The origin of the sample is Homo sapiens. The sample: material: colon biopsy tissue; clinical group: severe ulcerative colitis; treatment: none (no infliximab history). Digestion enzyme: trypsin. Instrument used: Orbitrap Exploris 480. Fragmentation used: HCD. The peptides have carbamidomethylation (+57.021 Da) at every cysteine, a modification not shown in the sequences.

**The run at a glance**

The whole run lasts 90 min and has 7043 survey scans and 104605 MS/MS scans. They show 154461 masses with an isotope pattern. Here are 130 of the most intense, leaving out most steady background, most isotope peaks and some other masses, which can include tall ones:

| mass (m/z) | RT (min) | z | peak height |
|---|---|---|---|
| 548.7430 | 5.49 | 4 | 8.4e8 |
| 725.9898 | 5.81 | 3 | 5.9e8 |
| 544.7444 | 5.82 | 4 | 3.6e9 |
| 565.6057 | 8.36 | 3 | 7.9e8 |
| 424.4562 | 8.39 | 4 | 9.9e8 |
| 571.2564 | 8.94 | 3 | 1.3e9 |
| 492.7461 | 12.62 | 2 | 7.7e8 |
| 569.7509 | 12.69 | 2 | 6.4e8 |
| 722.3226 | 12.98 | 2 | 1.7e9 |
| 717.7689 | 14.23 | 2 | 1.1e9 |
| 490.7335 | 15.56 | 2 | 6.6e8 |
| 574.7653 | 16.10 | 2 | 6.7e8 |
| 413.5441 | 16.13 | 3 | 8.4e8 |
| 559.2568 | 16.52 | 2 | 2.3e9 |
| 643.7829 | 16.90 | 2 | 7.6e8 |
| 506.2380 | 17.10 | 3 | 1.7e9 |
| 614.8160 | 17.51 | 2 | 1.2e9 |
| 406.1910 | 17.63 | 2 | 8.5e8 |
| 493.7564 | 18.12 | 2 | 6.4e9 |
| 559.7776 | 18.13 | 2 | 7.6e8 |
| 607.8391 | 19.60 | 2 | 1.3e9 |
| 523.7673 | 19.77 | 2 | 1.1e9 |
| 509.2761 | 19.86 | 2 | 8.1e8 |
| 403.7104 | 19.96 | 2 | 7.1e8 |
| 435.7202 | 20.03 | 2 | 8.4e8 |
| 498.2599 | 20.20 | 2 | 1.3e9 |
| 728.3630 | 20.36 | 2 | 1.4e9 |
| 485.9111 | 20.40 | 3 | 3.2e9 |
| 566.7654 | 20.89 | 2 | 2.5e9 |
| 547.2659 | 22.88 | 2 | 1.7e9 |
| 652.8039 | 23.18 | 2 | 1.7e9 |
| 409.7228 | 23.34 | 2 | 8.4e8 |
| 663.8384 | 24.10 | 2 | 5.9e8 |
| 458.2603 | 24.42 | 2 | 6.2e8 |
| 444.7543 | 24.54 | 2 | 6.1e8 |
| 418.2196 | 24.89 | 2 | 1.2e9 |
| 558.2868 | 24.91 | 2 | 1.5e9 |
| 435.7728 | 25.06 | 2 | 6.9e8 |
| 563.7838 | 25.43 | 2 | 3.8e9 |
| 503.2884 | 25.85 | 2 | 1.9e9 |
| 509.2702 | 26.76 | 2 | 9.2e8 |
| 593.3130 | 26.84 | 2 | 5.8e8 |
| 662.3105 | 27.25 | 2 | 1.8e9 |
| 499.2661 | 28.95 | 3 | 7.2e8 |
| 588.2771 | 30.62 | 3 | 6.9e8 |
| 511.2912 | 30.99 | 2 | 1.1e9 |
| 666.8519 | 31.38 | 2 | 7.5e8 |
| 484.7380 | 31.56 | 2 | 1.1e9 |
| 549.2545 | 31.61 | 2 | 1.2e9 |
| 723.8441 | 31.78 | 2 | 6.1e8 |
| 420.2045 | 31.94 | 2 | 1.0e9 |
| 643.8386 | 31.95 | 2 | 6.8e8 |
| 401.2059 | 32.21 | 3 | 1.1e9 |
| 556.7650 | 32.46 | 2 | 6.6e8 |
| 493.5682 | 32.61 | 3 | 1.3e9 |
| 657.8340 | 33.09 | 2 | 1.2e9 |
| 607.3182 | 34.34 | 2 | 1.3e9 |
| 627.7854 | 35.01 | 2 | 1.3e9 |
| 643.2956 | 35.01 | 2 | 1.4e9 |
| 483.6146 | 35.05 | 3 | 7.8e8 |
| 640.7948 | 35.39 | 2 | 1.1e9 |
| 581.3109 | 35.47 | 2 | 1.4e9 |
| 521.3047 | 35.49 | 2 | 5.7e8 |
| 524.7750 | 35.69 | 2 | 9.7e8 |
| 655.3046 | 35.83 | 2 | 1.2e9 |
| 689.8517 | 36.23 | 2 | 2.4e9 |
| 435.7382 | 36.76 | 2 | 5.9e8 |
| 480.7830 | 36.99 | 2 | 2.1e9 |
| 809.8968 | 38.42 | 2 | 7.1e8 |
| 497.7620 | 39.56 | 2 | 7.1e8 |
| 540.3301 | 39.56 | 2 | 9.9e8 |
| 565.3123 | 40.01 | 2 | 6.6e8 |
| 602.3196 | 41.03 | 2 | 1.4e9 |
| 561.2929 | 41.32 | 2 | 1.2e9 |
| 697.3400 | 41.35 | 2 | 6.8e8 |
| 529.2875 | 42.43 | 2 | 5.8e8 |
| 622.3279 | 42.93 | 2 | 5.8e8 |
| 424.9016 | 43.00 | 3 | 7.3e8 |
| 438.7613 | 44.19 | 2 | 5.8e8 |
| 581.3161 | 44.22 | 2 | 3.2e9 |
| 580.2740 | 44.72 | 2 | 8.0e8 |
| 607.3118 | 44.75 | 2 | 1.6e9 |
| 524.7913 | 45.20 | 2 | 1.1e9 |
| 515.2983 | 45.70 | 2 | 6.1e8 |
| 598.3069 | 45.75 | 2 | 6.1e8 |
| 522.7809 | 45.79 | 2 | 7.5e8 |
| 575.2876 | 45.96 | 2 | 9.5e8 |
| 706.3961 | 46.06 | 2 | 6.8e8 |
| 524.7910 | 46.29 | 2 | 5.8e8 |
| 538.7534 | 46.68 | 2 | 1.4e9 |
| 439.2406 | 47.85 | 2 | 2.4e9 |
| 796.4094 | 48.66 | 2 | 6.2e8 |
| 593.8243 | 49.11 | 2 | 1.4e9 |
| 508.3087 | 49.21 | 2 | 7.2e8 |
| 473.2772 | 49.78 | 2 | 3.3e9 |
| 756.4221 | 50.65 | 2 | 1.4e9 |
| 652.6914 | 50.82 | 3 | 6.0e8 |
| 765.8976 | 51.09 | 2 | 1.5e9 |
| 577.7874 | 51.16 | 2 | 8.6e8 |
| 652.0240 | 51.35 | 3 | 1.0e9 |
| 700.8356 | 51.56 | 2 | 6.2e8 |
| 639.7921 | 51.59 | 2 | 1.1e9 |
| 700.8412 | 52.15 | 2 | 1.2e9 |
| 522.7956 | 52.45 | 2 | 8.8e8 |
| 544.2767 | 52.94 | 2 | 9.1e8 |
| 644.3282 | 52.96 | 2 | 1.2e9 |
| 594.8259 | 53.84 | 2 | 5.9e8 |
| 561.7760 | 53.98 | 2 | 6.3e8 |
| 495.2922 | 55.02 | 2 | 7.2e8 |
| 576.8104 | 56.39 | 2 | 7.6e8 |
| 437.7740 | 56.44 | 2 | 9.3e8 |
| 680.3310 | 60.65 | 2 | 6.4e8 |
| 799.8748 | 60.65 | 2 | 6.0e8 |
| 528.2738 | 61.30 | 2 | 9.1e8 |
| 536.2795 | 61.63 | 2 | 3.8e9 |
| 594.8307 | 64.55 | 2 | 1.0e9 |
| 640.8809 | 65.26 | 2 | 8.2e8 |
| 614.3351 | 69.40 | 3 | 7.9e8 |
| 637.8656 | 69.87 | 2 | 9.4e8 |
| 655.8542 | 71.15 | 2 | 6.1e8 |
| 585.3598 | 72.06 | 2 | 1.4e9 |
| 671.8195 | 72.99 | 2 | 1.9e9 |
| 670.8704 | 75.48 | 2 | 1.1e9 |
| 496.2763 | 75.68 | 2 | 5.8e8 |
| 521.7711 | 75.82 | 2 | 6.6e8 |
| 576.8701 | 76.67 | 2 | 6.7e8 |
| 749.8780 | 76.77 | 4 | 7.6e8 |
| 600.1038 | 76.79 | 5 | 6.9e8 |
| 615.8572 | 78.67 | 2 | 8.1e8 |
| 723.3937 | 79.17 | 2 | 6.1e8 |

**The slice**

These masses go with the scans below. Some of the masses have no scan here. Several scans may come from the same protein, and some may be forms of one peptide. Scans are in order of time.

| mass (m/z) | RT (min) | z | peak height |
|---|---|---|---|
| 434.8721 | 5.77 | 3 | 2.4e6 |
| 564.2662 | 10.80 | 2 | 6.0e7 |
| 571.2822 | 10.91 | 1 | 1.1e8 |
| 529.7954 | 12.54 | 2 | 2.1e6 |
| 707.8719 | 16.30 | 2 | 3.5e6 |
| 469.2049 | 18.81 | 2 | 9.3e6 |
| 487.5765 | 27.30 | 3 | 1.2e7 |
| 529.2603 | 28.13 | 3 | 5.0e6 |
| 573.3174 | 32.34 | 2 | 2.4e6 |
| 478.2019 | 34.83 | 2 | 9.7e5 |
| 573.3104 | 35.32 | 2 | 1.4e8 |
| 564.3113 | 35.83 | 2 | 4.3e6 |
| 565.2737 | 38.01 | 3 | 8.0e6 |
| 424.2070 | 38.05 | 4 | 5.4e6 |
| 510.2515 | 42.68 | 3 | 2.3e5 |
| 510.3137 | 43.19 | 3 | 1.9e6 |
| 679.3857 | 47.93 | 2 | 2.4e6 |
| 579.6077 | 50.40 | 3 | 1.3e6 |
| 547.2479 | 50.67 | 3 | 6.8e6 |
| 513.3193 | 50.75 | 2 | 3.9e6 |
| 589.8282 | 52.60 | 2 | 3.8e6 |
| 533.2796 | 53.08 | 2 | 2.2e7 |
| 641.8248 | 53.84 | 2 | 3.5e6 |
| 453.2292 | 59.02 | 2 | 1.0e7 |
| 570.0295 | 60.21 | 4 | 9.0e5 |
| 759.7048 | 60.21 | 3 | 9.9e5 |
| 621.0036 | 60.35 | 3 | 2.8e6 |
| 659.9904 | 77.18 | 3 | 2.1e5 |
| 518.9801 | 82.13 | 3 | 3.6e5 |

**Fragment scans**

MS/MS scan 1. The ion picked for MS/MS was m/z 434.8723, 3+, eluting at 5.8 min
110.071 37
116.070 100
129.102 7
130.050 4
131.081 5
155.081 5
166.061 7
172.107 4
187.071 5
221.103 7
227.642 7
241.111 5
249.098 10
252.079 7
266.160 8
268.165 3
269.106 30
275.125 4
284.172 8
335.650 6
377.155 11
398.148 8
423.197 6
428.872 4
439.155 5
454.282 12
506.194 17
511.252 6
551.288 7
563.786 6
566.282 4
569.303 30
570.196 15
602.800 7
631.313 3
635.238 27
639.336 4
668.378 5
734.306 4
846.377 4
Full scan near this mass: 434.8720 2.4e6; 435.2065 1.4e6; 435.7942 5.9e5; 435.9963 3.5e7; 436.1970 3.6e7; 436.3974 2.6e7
Peptide call: EHQEE(-h2o)VDGLHK
Assignment confidence: tentative, 40%
Alternatives: EHQE(-h2o)EVDGLHK - doubtful, 25%; E(-h2o)HQEEVDGLHK - doubtful, 25%; something unlisted - doubtful, 10%
Localization is not certain.
Ions assigned (first sequence): y2 = 284.17; y4 = 454.28; y4(2+) = 227.64; y5 = 569.30; y6 = 668.38; b5 = 635.24; b6 = 734.31; y1-H2O = 129.10; y2-H2O = 266.16; y5-H2O = 551.29; b2-H2O = 249.10; b3-H2O = 377.16; b4-H2O = 506.19; precursor-H2O(3+) = 428.87; DGLH internal = 423.20; imm(H) = 110.07

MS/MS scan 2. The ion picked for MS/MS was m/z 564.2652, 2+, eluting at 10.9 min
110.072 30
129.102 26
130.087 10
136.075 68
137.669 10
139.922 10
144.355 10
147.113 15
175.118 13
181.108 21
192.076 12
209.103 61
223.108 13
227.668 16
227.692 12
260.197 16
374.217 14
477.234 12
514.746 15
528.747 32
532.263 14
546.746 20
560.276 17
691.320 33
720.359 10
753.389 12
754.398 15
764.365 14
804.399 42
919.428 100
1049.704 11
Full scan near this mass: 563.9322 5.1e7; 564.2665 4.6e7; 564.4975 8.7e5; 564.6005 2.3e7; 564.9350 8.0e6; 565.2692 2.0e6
Peptide call: AHDLMADAQR
Assignment confidence: confident, 99%
Alternatives: none in contention
Ions assigned: y1 = 175.12; y3 = 374.22; y5 = 560.28; y6 = 691.32; y7 = 804.40; y8 = 919.43; y9(2+) = 528.75; b2 = 209.10; a2 = 181.11; imm(H) = 110.07

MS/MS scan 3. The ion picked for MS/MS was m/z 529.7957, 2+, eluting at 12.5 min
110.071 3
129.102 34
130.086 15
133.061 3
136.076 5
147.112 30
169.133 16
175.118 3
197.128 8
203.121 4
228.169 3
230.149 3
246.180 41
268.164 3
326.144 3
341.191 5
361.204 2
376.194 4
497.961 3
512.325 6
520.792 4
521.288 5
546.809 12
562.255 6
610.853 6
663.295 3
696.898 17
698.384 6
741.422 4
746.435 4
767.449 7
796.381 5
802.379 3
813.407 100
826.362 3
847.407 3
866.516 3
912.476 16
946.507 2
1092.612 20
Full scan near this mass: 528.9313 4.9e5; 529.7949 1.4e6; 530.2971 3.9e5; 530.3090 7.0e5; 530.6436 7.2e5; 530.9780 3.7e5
Peptide call: RLLEGEDVK
Assignment confidence: confident, 99%
Alternatives: none in contention
Ions assigned: y1 = 147.11; y2 = 246.18; y3 = 361.20; b6 = 698.38; b7 = 813.41; b8 = 912.48; y1-H2O = 129.10; y1-NH3 = 130.09; y2-H2O = 228.17; b7-NH3 = 796.38; precursor-H2O(2+) = 520.79

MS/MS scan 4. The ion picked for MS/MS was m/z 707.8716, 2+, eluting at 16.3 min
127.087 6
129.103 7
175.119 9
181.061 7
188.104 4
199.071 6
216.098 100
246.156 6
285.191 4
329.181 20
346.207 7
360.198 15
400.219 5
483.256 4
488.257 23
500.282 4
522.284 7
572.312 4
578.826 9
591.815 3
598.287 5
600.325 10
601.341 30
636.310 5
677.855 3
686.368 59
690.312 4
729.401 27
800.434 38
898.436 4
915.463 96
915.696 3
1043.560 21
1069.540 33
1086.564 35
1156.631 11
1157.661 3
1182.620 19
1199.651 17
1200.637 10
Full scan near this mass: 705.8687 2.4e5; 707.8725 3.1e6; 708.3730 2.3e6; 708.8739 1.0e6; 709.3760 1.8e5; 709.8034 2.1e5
Peptide call: SQIK(carb)DAQLQNAR
Assignment confidence: fairly confident, 90%
Alternatives: none in contention
Ions assigned: y1 = 175.12; y2 = 246.16; y3 = 360.20; y4 = 488.26; y5 = 601.34; y6 = 729.40; y7 = 800.43; y8 = 915.46; y9 = 1086.56; y10 = 1199.65; y10(2+) = 600.33; b2 = 216.10; b3 = 329.18; b4 = 500.28; y8-NH3 = 898.44; y9-NH3 = 1069.54; y10-NH3 = 1182.62; y10-NH3(2+) = 591.82; b2-NH3 = 199.07; b4-NH3 = 483.26; b5-NH3 = 598.29; a2 = 188.10; IK(carb) internal = 285.19; IK(carb)D internal = 400.22

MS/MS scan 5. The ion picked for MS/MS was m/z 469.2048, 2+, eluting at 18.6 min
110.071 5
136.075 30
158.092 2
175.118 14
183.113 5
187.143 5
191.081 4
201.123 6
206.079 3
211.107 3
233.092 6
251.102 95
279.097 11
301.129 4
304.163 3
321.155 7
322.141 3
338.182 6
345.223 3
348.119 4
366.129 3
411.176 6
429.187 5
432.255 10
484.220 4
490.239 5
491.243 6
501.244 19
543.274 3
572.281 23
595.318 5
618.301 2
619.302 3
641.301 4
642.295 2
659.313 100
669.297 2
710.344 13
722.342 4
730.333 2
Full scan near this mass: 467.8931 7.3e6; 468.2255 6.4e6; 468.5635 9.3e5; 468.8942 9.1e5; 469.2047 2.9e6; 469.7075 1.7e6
Peptide call: DYSAYYR
Assignment confidence: confident, 99%
Alternatives: none in contention
Ions assigned: y1 = 175.12; y2 = 338.18; y3 = 501.24; y4 = 572.28; y5 = 659.31; b2 = 279.10; b3 = 366.13; y1-NH3 = 158.09; y2-NH3 = 321.16; y3-NH3 = 484.22; y5-H2O = 641.30; b3-H2O = 348.12; a2 = 251.10; YSA internal = 322.14; imm(Y) = 136.08

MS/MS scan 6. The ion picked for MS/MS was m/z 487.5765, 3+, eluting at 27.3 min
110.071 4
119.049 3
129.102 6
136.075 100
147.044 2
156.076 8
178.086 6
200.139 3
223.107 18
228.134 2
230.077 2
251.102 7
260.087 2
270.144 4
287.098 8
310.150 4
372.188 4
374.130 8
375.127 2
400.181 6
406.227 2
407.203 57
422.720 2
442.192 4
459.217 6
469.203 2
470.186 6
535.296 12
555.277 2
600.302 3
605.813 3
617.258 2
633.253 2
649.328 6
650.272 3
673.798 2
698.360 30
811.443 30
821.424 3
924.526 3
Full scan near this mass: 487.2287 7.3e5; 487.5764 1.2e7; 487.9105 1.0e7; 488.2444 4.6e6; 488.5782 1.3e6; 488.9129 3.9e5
Peptide call: YSGDNIIYKPPGH
Assignment confidence: confident, 99%
Alternatives: none in contention
Ions assigned: y1 = 156.08; y3 = 310.15; y4 = 407.20; y5 = 535.30; y6 = 698.36; y7 = 811.44; y7(2+) = 406.23; y8 = 924.53; y11(2+) = 605.81; y12(2+) = 649.33; b2 = 251.10; b6 = 650.27; b6-NH3 = 633.25; a2 = 223.11; NI-CO internal = 200.14; NI internal = 228.13; DN internal = 230.08; SGD internal = 260.09; GDN internal = 287.10; SGDN internal = 374.13; GDNI internal = 400.18; imm(H) = 110.07; imm(Y) = 136.08

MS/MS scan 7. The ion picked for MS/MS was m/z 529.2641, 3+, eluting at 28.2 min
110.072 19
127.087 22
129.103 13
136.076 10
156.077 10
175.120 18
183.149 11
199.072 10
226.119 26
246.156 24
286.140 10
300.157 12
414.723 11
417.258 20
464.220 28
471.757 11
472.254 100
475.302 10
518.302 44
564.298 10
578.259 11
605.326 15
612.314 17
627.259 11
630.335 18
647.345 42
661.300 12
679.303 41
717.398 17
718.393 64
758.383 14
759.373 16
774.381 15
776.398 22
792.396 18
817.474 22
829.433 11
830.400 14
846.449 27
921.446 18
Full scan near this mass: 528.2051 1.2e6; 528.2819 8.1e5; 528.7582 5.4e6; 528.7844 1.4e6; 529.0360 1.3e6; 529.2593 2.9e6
Peptide call: ESLEHTLEETK(carb)AR
Assignment confidence: fairly confident, 90%
Alternatives: none in contention
Ions assigned: y1 = 175.12; y2 = 246.16; y3 = 417.26; y4 = 518.30; y5 = 647.35; y6 = 776.40; y9(2+) = 564.30; y6-H2O = 758.38; y6-NH3 = 759.37; b2-H2O = 199.07; b5-H2O = 578.26; b6-H2O = 679.30; b7-H2O = 792.40; b8-H2O = 921.45; imm(H) = 110.07

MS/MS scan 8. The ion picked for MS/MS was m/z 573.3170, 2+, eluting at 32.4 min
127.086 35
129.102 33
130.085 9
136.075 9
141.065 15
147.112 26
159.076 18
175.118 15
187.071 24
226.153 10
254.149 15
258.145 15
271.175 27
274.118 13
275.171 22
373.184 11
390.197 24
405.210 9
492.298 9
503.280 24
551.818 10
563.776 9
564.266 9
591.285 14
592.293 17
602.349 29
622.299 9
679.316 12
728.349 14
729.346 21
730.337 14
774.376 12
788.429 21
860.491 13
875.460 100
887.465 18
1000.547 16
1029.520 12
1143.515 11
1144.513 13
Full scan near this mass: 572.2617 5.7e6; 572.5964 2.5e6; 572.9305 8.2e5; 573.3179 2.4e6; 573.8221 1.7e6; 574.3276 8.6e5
Peptide call: VK(carb)SWVIDQK
Assignment confidence: fairly confident, 90%
Alternatives: none in contention
Ions assigned: y1 = 147.11; y2 = 275.17; y3 = 390.20; y4 = 503.28; y5 = 602.35; y6 = 788.43; y7 = 875.46; b2 = 271.18; y1-H2O = 129.10; y1-NH3 = 130.09; y2-NH3 = 258.15; b2-NH3 = 254.15; SW internal = 274.12; SWV internal = 373.18

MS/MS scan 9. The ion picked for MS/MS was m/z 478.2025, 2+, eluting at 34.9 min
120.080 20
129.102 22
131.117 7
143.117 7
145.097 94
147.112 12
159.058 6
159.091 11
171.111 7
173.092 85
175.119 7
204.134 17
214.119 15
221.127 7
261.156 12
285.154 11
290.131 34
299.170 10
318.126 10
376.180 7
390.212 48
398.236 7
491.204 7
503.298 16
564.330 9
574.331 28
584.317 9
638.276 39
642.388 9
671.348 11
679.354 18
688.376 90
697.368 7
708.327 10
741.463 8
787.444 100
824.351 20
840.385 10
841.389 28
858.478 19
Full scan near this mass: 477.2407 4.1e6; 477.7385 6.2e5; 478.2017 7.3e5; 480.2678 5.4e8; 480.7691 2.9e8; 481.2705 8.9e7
Peptide call: MWFDDNK
Assignment confidence: confident, 99%
Alternatives: none in contention
Ions assigned: y1 = 147.11; y2 = 261.16; y3 = 376.18; y4 = 491.20; y5 = 638.28; y6 = 824.35; b2 = 318.13; y1-H2O = 129.10; a2 = 290.13; imm(F) = 120.08; imm(W) = 159.09

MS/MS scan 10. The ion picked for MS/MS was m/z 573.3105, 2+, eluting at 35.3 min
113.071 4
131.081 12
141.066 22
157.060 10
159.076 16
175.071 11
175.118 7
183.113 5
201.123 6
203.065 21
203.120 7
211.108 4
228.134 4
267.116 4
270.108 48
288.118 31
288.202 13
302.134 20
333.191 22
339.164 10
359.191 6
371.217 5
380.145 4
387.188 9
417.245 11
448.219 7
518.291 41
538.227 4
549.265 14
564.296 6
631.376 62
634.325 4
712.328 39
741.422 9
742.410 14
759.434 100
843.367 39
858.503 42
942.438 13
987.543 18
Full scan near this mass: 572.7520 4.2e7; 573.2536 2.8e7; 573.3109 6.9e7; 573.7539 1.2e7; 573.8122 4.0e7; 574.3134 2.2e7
Peptide call: GTEVQLTELR
Assignment confidence: confident, 99%
Alternatives: none in contention
Ions assigned: y1 = 175.12; y2 = 288.20; y3 = 417.25; y4 = 518.29; y5 = 631.38; y6 = 759.43; y7 = 858.50; y8 = 987.54; b2 = 159.08; b3 = 288.12; b4 = 387.19; y6-H2O = 741.42; y6-NH3 = 742.41; y6-H2O(2+) = 371.22; b2-H2O = 141.07; b3-H2O = 270.11; a2 = 131.08; a4 = 359.19; VQ internal = 228.13
Further peaks fit a co-eluting peptide: SDVMYTDWK (2+, m/z 572.75): b2 = 203.07; b3 = 302.13; y2 = 333.19; y3 = 448.22; y4 = 549.27; y5 = 712.33; y6 = 843.37; y7 = 942.44

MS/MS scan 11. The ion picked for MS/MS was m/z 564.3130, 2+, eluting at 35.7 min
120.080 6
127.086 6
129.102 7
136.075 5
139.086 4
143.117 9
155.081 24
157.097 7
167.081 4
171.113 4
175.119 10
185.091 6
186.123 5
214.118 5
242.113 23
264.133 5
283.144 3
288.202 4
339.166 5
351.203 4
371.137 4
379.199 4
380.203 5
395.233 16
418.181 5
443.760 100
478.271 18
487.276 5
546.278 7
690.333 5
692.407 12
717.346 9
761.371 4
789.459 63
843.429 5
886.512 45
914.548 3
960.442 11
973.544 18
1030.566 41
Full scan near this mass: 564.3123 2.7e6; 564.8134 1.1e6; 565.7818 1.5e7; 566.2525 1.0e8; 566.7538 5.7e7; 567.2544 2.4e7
Peptide call: PGSPPQYLLR
Assignment confidence: confident, 99%
Alternatives: none in contention
Ions assigned: y1 = 175.12; y2 = 288.20; y5 = 692.41; y6 = 789.46; y6(2+) = 395.23; y7 = 886.51; y7(2+) = 443.76; y8 = 973.54; y8(2+) = 487.28; y9 = 1030.57; b2 = 155.08; b3 = 242.11; b4 = 339.17; y8-H2O(2+) = 478.27; a2 = 127.09; a3 = 214.12; SP-CO internal = 157.10; SP-H2O internal = 167.08; SP internal = 185.09; imm(Y) = 136.08

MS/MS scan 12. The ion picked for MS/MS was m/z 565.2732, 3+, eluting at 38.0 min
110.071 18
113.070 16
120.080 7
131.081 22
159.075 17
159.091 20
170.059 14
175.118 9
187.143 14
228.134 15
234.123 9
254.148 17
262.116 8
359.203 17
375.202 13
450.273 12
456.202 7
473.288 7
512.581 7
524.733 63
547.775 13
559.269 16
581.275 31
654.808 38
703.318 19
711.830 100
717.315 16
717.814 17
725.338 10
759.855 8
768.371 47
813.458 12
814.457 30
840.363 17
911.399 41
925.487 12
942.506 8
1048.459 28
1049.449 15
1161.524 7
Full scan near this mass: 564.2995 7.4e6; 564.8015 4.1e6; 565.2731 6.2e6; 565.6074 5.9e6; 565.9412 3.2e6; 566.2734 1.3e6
Peptide call: GTINFLHADCDKFR
Assignment confidence: confident, 99%
Alternatives: none in contention
Ions assigned: y1 = 175.12; y5 = 725.34; y6 = 840.36; y7 = 911.40; y7(2+) = 456.20; y8 = 1048.46; y8(2+) = 524.73; y9(2+) = 581.28; y10(2+) = 654.81; y11(2+) = 711.83; y12(2+) = 768.37; y12(3+) = 512.58; b2 = 159.08; y11-NH3(2+) = 703.32; y12-NH3(2+) = 759.86; b3-H2O = 254.15; a2 = 131.08; precursor-H2O(3+) = 559.27; IN internal = 228.13; NF-CO internal = 234.12; NF internal = 262.12; INF internal = 375.20; imm(H) = 110.07; imm(F) = 120.08

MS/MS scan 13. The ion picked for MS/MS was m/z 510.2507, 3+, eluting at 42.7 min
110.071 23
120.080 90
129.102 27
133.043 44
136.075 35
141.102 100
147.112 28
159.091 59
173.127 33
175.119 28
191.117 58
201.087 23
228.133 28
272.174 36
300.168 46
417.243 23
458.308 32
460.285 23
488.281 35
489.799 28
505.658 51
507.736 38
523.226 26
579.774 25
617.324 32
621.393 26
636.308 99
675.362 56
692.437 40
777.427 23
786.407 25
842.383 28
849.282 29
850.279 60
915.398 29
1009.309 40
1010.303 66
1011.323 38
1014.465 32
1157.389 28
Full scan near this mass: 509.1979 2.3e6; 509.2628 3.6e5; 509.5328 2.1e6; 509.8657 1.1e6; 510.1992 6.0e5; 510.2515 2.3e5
Peptide call: SGGLTVVDMDHIER
Assignment confidence: leaning, 75%
Alternatives: something unlisted - doubtful, 25%
Ions assigned: y1 = 175.12; y3 = 417.24; y7 = 915.40; y8 = 1014.47; y8(2+) = 507.74; imm(H) = 110.07

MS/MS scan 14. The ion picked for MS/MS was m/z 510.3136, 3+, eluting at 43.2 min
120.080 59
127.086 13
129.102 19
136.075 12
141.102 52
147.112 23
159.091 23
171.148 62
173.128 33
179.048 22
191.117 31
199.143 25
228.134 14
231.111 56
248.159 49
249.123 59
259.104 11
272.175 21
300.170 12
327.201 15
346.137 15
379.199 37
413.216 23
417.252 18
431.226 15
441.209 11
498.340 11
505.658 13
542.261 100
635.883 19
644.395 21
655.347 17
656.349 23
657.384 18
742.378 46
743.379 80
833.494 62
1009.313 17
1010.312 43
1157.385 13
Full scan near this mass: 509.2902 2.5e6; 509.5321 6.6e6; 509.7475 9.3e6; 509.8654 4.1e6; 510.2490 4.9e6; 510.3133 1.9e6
Peptide call: VVQVVK(carb)PHTPLIR
Assignment confidence: tentative, 40%
Alternatives: something unlisted - tentative, 60%
Ions assigned: y4 = 498.34; y7 = 833.49; y7(2+) = 417.25; b2 = 199.14; b3 = 327.20; y11-NH3(2+) = 657.38; a2 = 171.15

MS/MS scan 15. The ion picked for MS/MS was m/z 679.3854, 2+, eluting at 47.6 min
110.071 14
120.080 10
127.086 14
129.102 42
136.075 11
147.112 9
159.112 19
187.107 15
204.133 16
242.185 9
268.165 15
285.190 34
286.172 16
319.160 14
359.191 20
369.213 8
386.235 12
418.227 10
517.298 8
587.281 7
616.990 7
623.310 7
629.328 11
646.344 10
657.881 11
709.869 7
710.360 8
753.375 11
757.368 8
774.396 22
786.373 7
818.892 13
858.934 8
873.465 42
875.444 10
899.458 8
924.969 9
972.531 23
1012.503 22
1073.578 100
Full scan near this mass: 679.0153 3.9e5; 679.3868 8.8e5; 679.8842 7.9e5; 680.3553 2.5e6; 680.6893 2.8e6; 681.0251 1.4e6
Peptide call: IK(carb)TVVQEVVDGK
Assignment confidence: fairly confident, 90%
Alternatives: none in contention
Ions assigned: y1 = 147.11; y2 = 204.13; y3 = 319.16; y4 = 418.23; y5 = 517.30; y6 = 646.34; y7 = 774.40; y8 = 873.47; y9 = 972.53; y10 = 1073.58; b2 = 285.19; b3 = 386.24; y1-H2O = 129.10; y2-NH3 = 187.11; y7-NH3 = 757.37; b2-NH3 = 268.17; b3-NH3 = 369.21

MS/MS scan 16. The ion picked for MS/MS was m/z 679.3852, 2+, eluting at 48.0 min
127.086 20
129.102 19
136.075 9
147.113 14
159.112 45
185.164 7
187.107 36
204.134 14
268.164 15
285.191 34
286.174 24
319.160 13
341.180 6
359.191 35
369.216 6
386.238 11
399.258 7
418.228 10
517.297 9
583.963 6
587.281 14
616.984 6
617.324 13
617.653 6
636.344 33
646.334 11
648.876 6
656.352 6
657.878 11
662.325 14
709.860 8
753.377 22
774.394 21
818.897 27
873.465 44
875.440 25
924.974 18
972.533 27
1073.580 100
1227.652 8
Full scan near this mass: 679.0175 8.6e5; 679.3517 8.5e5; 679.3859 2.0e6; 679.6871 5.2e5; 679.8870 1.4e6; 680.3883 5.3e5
Same precursor as scan 15 and at about the same time. Recurring here: that scan's y3, y4, y5, y6, y7, y8, y9 and y10.
Peptide call: IK(carb)TVVQEVVDGK
Assignment confidence: fairly confident, 90%
Alternatives: none in contention
Ions assigned: y1 = 147.11; y2 = 204.13; y3 = 319.16; y4 = 418.23; y5 = 517.30; y6 = 646.33; y7 = 774.39; y8 = 873.47; y9 = 972.53; y10 = 1073.58; b2 = 285.19; b3 = 386.24; y1-H2O = 129.10; y2-NH3 = 187.11; y11-NH3 = 1227.65; b2-NH3 = 268.16; b3-NH3 = 369.22

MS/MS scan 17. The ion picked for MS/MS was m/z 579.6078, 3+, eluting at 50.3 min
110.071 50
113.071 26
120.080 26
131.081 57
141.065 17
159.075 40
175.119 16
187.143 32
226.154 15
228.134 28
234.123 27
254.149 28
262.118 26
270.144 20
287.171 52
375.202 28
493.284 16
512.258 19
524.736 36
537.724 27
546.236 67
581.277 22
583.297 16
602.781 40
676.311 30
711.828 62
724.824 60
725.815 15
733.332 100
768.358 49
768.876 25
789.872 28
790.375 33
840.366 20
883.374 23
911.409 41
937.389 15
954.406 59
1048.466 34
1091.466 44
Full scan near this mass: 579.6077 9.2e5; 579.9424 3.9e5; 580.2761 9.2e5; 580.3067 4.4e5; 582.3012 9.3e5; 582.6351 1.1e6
Relative to scan 12, this peptide measures about 43.00 Da heavier. Recurring here: that scan's b2 and y1. Moved by the same mass, divided by the ion's charge: scan 12's y5 to 768.36, y6 to 883.37, y7 to 954.41, y8 to 1091.47, y8(2+) to 546.24.
Peptide call: GTINFLHADCDK(carb)FR
Assignment confidence: leaning, 80%
Alternatives: something unlisted - doubtful, 20%
Ions assigned: y1 = 175.12; y3 = 493.28; y5 = 768.36; y6 = 883.37; y7 = 954.41; y8 = 1091.47; y8(2+) = 546.24; y9(2+) = 602.78; y10(2+) = 676.31; y11(2+) = 733.33; y12(2+) = 789.87; b2 = 159.08; y7-NH3 = 937.39; y8-NH3(2+) = 537.72; y11-NH3(2+) = 724.82; b2-H2O = 141.07; b3-H2O = 254.15; a2 = 131.08; IN internal = 228.13; NF-CO internal = 234.12; NF internal = 262.12; INF internal = 375.20; NFLH internal = 512.26; imm(H) = 110.07; imm(F) = 120.08; y12(2+) iso1 = 790.38

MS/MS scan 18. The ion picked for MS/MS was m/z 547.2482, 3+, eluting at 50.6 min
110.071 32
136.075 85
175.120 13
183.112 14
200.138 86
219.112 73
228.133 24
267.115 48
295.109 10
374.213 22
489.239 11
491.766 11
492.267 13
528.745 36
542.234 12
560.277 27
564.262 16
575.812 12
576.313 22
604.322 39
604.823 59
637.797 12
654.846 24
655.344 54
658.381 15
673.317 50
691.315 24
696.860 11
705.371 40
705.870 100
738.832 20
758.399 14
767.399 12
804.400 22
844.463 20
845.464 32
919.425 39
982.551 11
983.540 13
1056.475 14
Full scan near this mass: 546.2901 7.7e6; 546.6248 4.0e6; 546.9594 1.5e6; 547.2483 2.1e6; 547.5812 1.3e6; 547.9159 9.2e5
Relative to scan 2, the neutral mass is about 512.21 Da heavier. Shared peaks include that scan's y1, y3, y5, y6, y7, y8 and y9(2+).
Peptide call: YMAFAHDLMADAQR
Assignment confidence: confident, 99%
Alternatives: none in contention
Ions assigned: y1 = 175.12; y3 = 374.21; y4 = 489.24; y5 = 560.28; y6 = 691.32; y7 = 804.40; y8 = 919.43; y9 = 1056.48; y9(2+) = 528.75; y10(2+) = 564.26; y11(2+) = 637.80; y12(2+) = 673.32; y13(2+) = 738.83; b2 = 295.11; a2 = 267.12; AF internal = 219.11; imm(H) = 110.07; imm(Y) = 136.08

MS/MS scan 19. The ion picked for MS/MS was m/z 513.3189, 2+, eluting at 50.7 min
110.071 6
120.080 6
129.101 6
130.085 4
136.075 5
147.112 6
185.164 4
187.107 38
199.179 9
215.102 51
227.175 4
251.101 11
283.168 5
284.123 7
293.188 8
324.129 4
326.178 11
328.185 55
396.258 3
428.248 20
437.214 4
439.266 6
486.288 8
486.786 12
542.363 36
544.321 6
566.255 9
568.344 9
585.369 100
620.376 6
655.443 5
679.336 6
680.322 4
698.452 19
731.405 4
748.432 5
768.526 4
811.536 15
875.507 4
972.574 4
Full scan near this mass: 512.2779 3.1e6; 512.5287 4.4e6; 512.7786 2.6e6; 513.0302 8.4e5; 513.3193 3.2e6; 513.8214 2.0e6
Peptide call: DVLIPGK(carb)LK
Assignment confidence: fairly confident, 90%
Alternatives: none in contention
Ions assigned: y1 = 147.11; y5 = 585.37; y5(2+) = 293.19; y6 = 698.45; y7 = 811.54; b2 = 215.10; b3 = 328.19; y1-H2O = 129.10; y1-NH3 = 130.09; y5-NH3 = 568.34; b7-H2O = 748.43; a2 = 187.11; LI-CO internal = 199.18; LI internal = 227.18; PGK(carb) internal = 326.18; IPGK(carb) internal = 439.27

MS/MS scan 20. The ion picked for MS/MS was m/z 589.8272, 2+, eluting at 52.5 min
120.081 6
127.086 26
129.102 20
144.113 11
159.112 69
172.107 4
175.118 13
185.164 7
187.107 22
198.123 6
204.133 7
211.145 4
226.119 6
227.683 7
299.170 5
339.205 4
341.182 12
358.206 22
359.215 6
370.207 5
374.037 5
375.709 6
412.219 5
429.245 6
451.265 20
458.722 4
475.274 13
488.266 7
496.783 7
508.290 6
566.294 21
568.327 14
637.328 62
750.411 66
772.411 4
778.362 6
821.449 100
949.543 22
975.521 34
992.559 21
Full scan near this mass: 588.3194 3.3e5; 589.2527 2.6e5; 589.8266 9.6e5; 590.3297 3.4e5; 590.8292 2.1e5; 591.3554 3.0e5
Peptide call: SVK(carb)ALADYIR
Assignment confidence: fairly confident, 85%
Alternatives: something unlisted - doubtful, 15%
Ions assigned: y1 = 175.12; y3 = 451.27; y4 = 566.29; y5 = 637.33; y6 = 750.41; y6(2+) = 375.71; y7 = 821.45; y8(2+) = 496.78; b2 = 187.11; b3 = 358.21; b4 = 429.25; y8-NH3 = 975.52; y8-NH3(2+) = 488.27; b3-NH3 = 341.18; b4-NH3 = 412.22; a2 = 159.11

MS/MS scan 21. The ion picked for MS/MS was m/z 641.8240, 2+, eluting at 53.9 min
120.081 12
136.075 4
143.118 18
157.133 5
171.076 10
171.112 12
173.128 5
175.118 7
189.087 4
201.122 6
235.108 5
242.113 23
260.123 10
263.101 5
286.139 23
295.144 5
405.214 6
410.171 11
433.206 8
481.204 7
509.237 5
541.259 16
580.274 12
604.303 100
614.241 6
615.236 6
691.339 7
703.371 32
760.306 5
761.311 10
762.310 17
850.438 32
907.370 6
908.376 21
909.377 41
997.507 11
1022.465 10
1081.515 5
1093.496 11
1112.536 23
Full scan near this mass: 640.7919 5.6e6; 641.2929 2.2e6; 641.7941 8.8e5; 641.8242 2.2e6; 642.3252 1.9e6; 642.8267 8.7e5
Peptide call: AVDFFVPSASSR
Assignment confidence: confident, 99%
Alternatives: none in contention
Ions assigned: y1 = 175.12; y6 = 604.30; y7 = 703.37; y8 = 850.44; y9 = 997.51; y10 = 1112.54; b2 = 171.11; b3 = 286.14; b4 = 433.21; b5 = 580.27; a2 = 143.12; a4 = 405.21; DF-CO internal = 235.11; DF internal = 263.10; FF internal = 295.14; DFF internal = 410.17; VDFF internal = 509.24; imm(F) = 120.08

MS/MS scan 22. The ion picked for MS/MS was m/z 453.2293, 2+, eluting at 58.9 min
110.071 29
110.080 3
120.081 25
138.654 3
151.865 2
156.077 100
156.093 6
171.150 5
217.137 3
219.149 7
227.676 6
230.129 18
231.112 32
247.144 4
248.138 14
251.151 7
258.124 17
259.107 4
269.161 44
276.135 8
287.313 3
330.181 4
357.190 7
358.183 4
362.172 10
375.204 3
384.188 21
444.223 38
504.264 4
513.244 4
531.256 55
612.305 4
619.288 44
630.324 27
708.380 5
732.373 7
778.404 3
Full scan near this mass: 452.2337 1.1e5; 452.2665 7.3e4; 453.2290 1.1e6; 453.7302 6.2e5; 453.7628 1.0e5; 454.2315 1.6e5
Peptide call: QFVFDLH
Assignment confidence: confident, 99%
Alternatives: none in contention
Ions assigned: y1 = 156.08; y2 = 269.16; y3 = 384.19; y4 = 531.26; y5 = 630.32; b2 = 276.14; b3 = 375.20; y2-H2O = 251.15; y4-H2O = 513.24; b2-H2O = 258.12; b2-NH3 = 259.11; b3-H2O = 357.19; b4-H2O = 504.26; b5-H2O = 619.29; b6-H2O = 732.37; a2 = 248.14; precursor-H2O(2+) = 444.22; FV-CO internal = 219.15; FV internal = 247.14; VFD internal = 362.17; imm(H) = 110.07; imm(F) = 120.08

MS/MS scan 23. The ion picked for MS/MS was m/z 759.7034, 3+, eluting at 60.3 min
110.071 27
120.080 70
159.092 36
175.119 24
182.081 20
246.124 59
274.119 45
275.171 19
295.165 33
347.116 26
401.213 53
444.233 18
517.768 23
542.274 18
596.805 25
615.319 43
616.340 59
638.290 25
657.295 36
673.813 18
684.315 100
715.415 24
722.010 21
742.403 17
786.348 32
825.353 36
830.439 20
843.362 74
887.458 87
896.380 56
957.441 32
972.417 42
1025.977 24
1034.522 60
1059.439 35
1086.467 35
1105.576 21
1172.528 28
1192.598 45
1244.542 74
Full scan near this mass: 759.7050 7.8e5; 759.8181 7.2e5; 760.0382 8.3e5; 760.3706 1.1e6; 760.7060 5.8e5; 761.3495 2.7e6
Peptide call: ILHDDCAFLSAFGDVSKPER
Assignment confidence: confident, 99%
Alternatives: none in contention
Ions assigned: y1 = 175.12; y3 = 401.21; y5 = 616.34; y6 = 715.42; y7 = 830.44; y8 = 887.46; y8(2+) = 444.23; y9 = 1034.52; y9(2+) = 517.77; y10 = 1105.58; y11 = 1192.60; y11(2+) = 596.81; y17(2+) = 957.44; y18(2+) = 1025.98; y18(3+) = 684.32; y19(3+) = 722.01; b7 = 825.35; b8 = 972.42; b10 = 1172.53; imm(H) = 110.07; imm(F) = 120.08

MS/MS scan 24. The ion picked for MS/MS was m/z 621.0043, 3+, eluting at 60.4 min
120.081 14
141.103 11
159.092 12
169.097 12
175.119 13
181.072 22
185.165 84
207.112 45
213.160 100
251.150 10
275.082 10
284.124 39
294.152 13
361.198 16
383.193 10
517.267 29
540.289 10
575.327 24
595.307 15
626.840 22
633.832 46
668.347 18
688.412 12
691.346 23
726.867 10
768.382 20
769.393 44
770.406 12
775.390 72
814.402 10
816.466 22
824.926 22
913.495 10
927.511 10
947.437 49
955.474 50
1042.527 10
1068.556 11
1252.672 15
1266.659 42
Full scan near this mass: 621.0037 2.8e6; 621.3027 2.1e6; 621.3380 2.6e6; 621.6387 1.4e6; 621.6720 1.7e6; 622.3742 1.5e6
Peptide call: VIVPADPTLWTQEHVR
Assignment confidence: confident, 99%
Alternatives: none in contention
Ions assigned: y1 = 175.12; y4 = 540.29; y5 = 668.35; y6 = 769.39; y7 = 955.47; y8 = 1068.56; y10 = 1266.66; y10(2+) = 633.83; y11(2+) = 691.35; y12(2+) = 726.87; y13(2+) = 775.39; y14(2+) = 824.93; b2 = 213.16; a2 = 185.17; PA-CO internal = 141.10; PA internal = 169.10; PAD internal = 284.12; VPAD internal = 383.19; PADPTL internal = 595.31; imm(W) = 159.09

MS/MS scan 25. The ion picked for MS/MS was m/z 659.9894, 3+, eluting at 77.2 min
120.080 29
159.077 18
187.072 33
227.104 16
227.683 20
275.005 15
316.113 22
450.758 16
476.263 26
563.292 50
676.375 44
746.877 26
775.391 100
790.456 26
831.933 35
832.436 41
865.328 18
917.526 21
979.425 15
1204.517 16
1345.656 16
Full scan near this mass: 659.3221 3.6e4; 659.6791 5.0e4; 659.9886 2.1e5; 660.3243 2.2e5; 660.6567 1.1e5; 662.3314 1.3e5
Peptide call: GEELGGGQDPVQLLSGFPR + a sodium ion in place of a proton (+21.982 Da) (site open)
Assignment confidence: fairly confident, 90%
Alternatives: none in contention
Ions assigned: y4 = 476.26; y5 = 563.29; y6 = 676.38; y8 = 917.53; y14(2+) = 746.88; y15(2+) = 775.39; y16(2+) = 831.93; b2 = 187.07; b3 = 316.11; b9 = 865.33; y8-NH3(2+) = 450.76; a2 = 159.08; imm(F) = 120.08; y16(2+) iso1 = 832.44

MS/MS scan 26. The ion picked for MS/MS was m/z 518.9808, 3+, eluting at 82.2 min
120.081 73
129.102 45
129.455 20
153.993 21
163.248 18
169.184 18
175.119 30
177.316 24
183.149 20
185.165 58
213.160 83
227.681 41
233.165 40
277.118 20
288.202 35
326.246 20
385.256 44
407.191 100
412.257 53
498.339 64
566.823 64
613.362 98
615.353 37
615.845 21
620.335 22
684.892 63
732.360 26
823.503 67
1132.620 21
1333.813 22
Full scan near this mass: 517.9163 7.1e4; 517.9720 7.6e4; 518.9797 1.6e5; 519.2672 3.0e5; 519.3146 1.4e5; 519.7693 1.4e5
Peptide call: LVLPPPDPLDLPLR
Assignment confidence: confident, 99%
Alternatives: none in contention
Ions assigned: y1 = 175.12; y2 = 288.20; y3 = 385.26; y4 = 498.34; y5 = 613.36; y7 = 823.50; y7(2+) = 412.26; y10 = 1132.62; y10(2+) = 566.82; y11(2+) = 615.35; b2 = 213.16; b3 = 326.25; a2 = 185.17; PPPD internal = 407.19

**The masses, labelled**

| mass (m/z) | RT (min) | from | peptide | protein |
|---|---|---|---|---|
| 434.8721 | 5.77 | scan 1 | EHQEE(-h2o)VDGLHK (site uncertain) | KRT20 (or a close relative) |
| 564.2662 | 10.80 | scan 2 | AHDLMADAQR | ARSA |
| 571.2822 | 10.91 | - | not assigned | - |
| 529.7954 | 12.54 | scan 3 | RLLEGEDVK | KRT20 (or a close relative) |
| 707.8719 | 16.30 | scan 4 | SQIK(carb)DAQLQNAR | KRT20 (or a close relative) |
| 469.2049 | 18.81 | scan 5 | DYSAYYR | KRT20 (or a close relative) |
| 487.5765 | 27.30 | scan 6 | YSGDNIIYKPPGH | ERP44 |
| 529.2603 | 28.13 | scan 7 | ESLEHTLEETK(carb)AR | KRT20 (or a close relative) |
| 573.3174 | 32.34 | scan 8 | VK(carb)SWVIDQK | OLA1 |
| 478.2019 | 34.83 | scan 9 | MWFDDNK | TSPAN9 |
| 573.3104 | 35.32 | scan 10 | GTEVQLTELR | KRT20 (or a close relative) |
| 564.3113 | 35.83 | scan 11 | PGSPPQYLLR | IGLV5-45 |
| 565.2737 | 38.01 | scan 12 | GTINFLHADCDKFR | ERP44 |
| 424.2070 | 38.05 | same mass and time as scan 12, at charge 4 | GTINFLHADCDKFR | ERP44 |
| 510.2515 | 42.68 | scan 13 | SGGLTVVDMDHIER (uncertain) | UBA7, if the peptide is right |
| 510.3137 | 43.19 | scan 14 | VVQVVK(carb)PHTPLIR (only a guess) | KGD4, if the peptide is right |
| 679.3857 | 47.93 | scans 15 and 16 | IK(carb)TVVQEVVDGK | KRT20 (or a close relative) |
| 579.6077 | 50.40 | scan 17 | GTINFLHADCDK(carb)FR (uncertain) | ERP44, if the peptide is right |
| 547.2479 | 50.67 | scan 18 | YMAFAHDLMADAQR | ARSA |
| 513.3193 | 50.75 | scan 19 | DVLIPGK(carb)LK | ERP44 |
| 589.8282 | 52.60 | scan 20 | SVK(carb)ALADYIR | ERP44 |
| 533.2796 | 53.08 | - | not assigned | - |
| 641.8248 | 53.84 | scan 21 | AVDFFVPSASSR | ITGAV |
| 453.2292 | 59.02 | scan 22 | QFVFDLH | ERP44 (or a close relative) |
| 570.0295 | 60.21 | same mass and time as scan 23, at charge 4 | ILHDDCAFLSAFGDVSKPER | ERP44 |
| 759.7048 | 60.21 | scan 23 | ILHDDCAFLSAFGDVSKPER | ERP44 |
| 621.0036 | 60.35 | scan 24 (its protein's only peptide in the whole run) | VIVPADPTLWTQEHVR | FLI1 (rests on one peptide) |
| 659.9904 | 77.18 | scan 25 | GEELGGGQDPVQLLSGFPR with a sodium ion in place of a proton (+21.982 Da); the site is not settled | UBXN1 |
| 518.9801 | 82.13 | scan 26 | LVLPPPDPLDLPLR | SKIC2 |

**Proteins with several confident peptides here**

- Scans 1, 3, 4, 5, 7, 10, 15 and 16: 7 peptides of Keratin, type I cytoskeletal 20 (KRT20, P35900). These scans cover residues 116-122, 129-140, 207-217, 281-290, 308-320, 372-380 and 400-411 of its 424 residues.
- Scans 2 and 18: 2 peptides of Arylsulfatase A (ARSA, P15289). These scans cover residues 201-214 of its 507 residues.
- Scans 6, 12, 19, 20, 22 and 23: 6 peptides of Endoplasmic reticulum resident protein 44 (ERP44, Q9BS26). These scans cover residues 128-137, 184-216, 292-305 and 337-352 of its 406 residues. 1 of the peptides could also come from a close relative. Scan 17 may belong here too.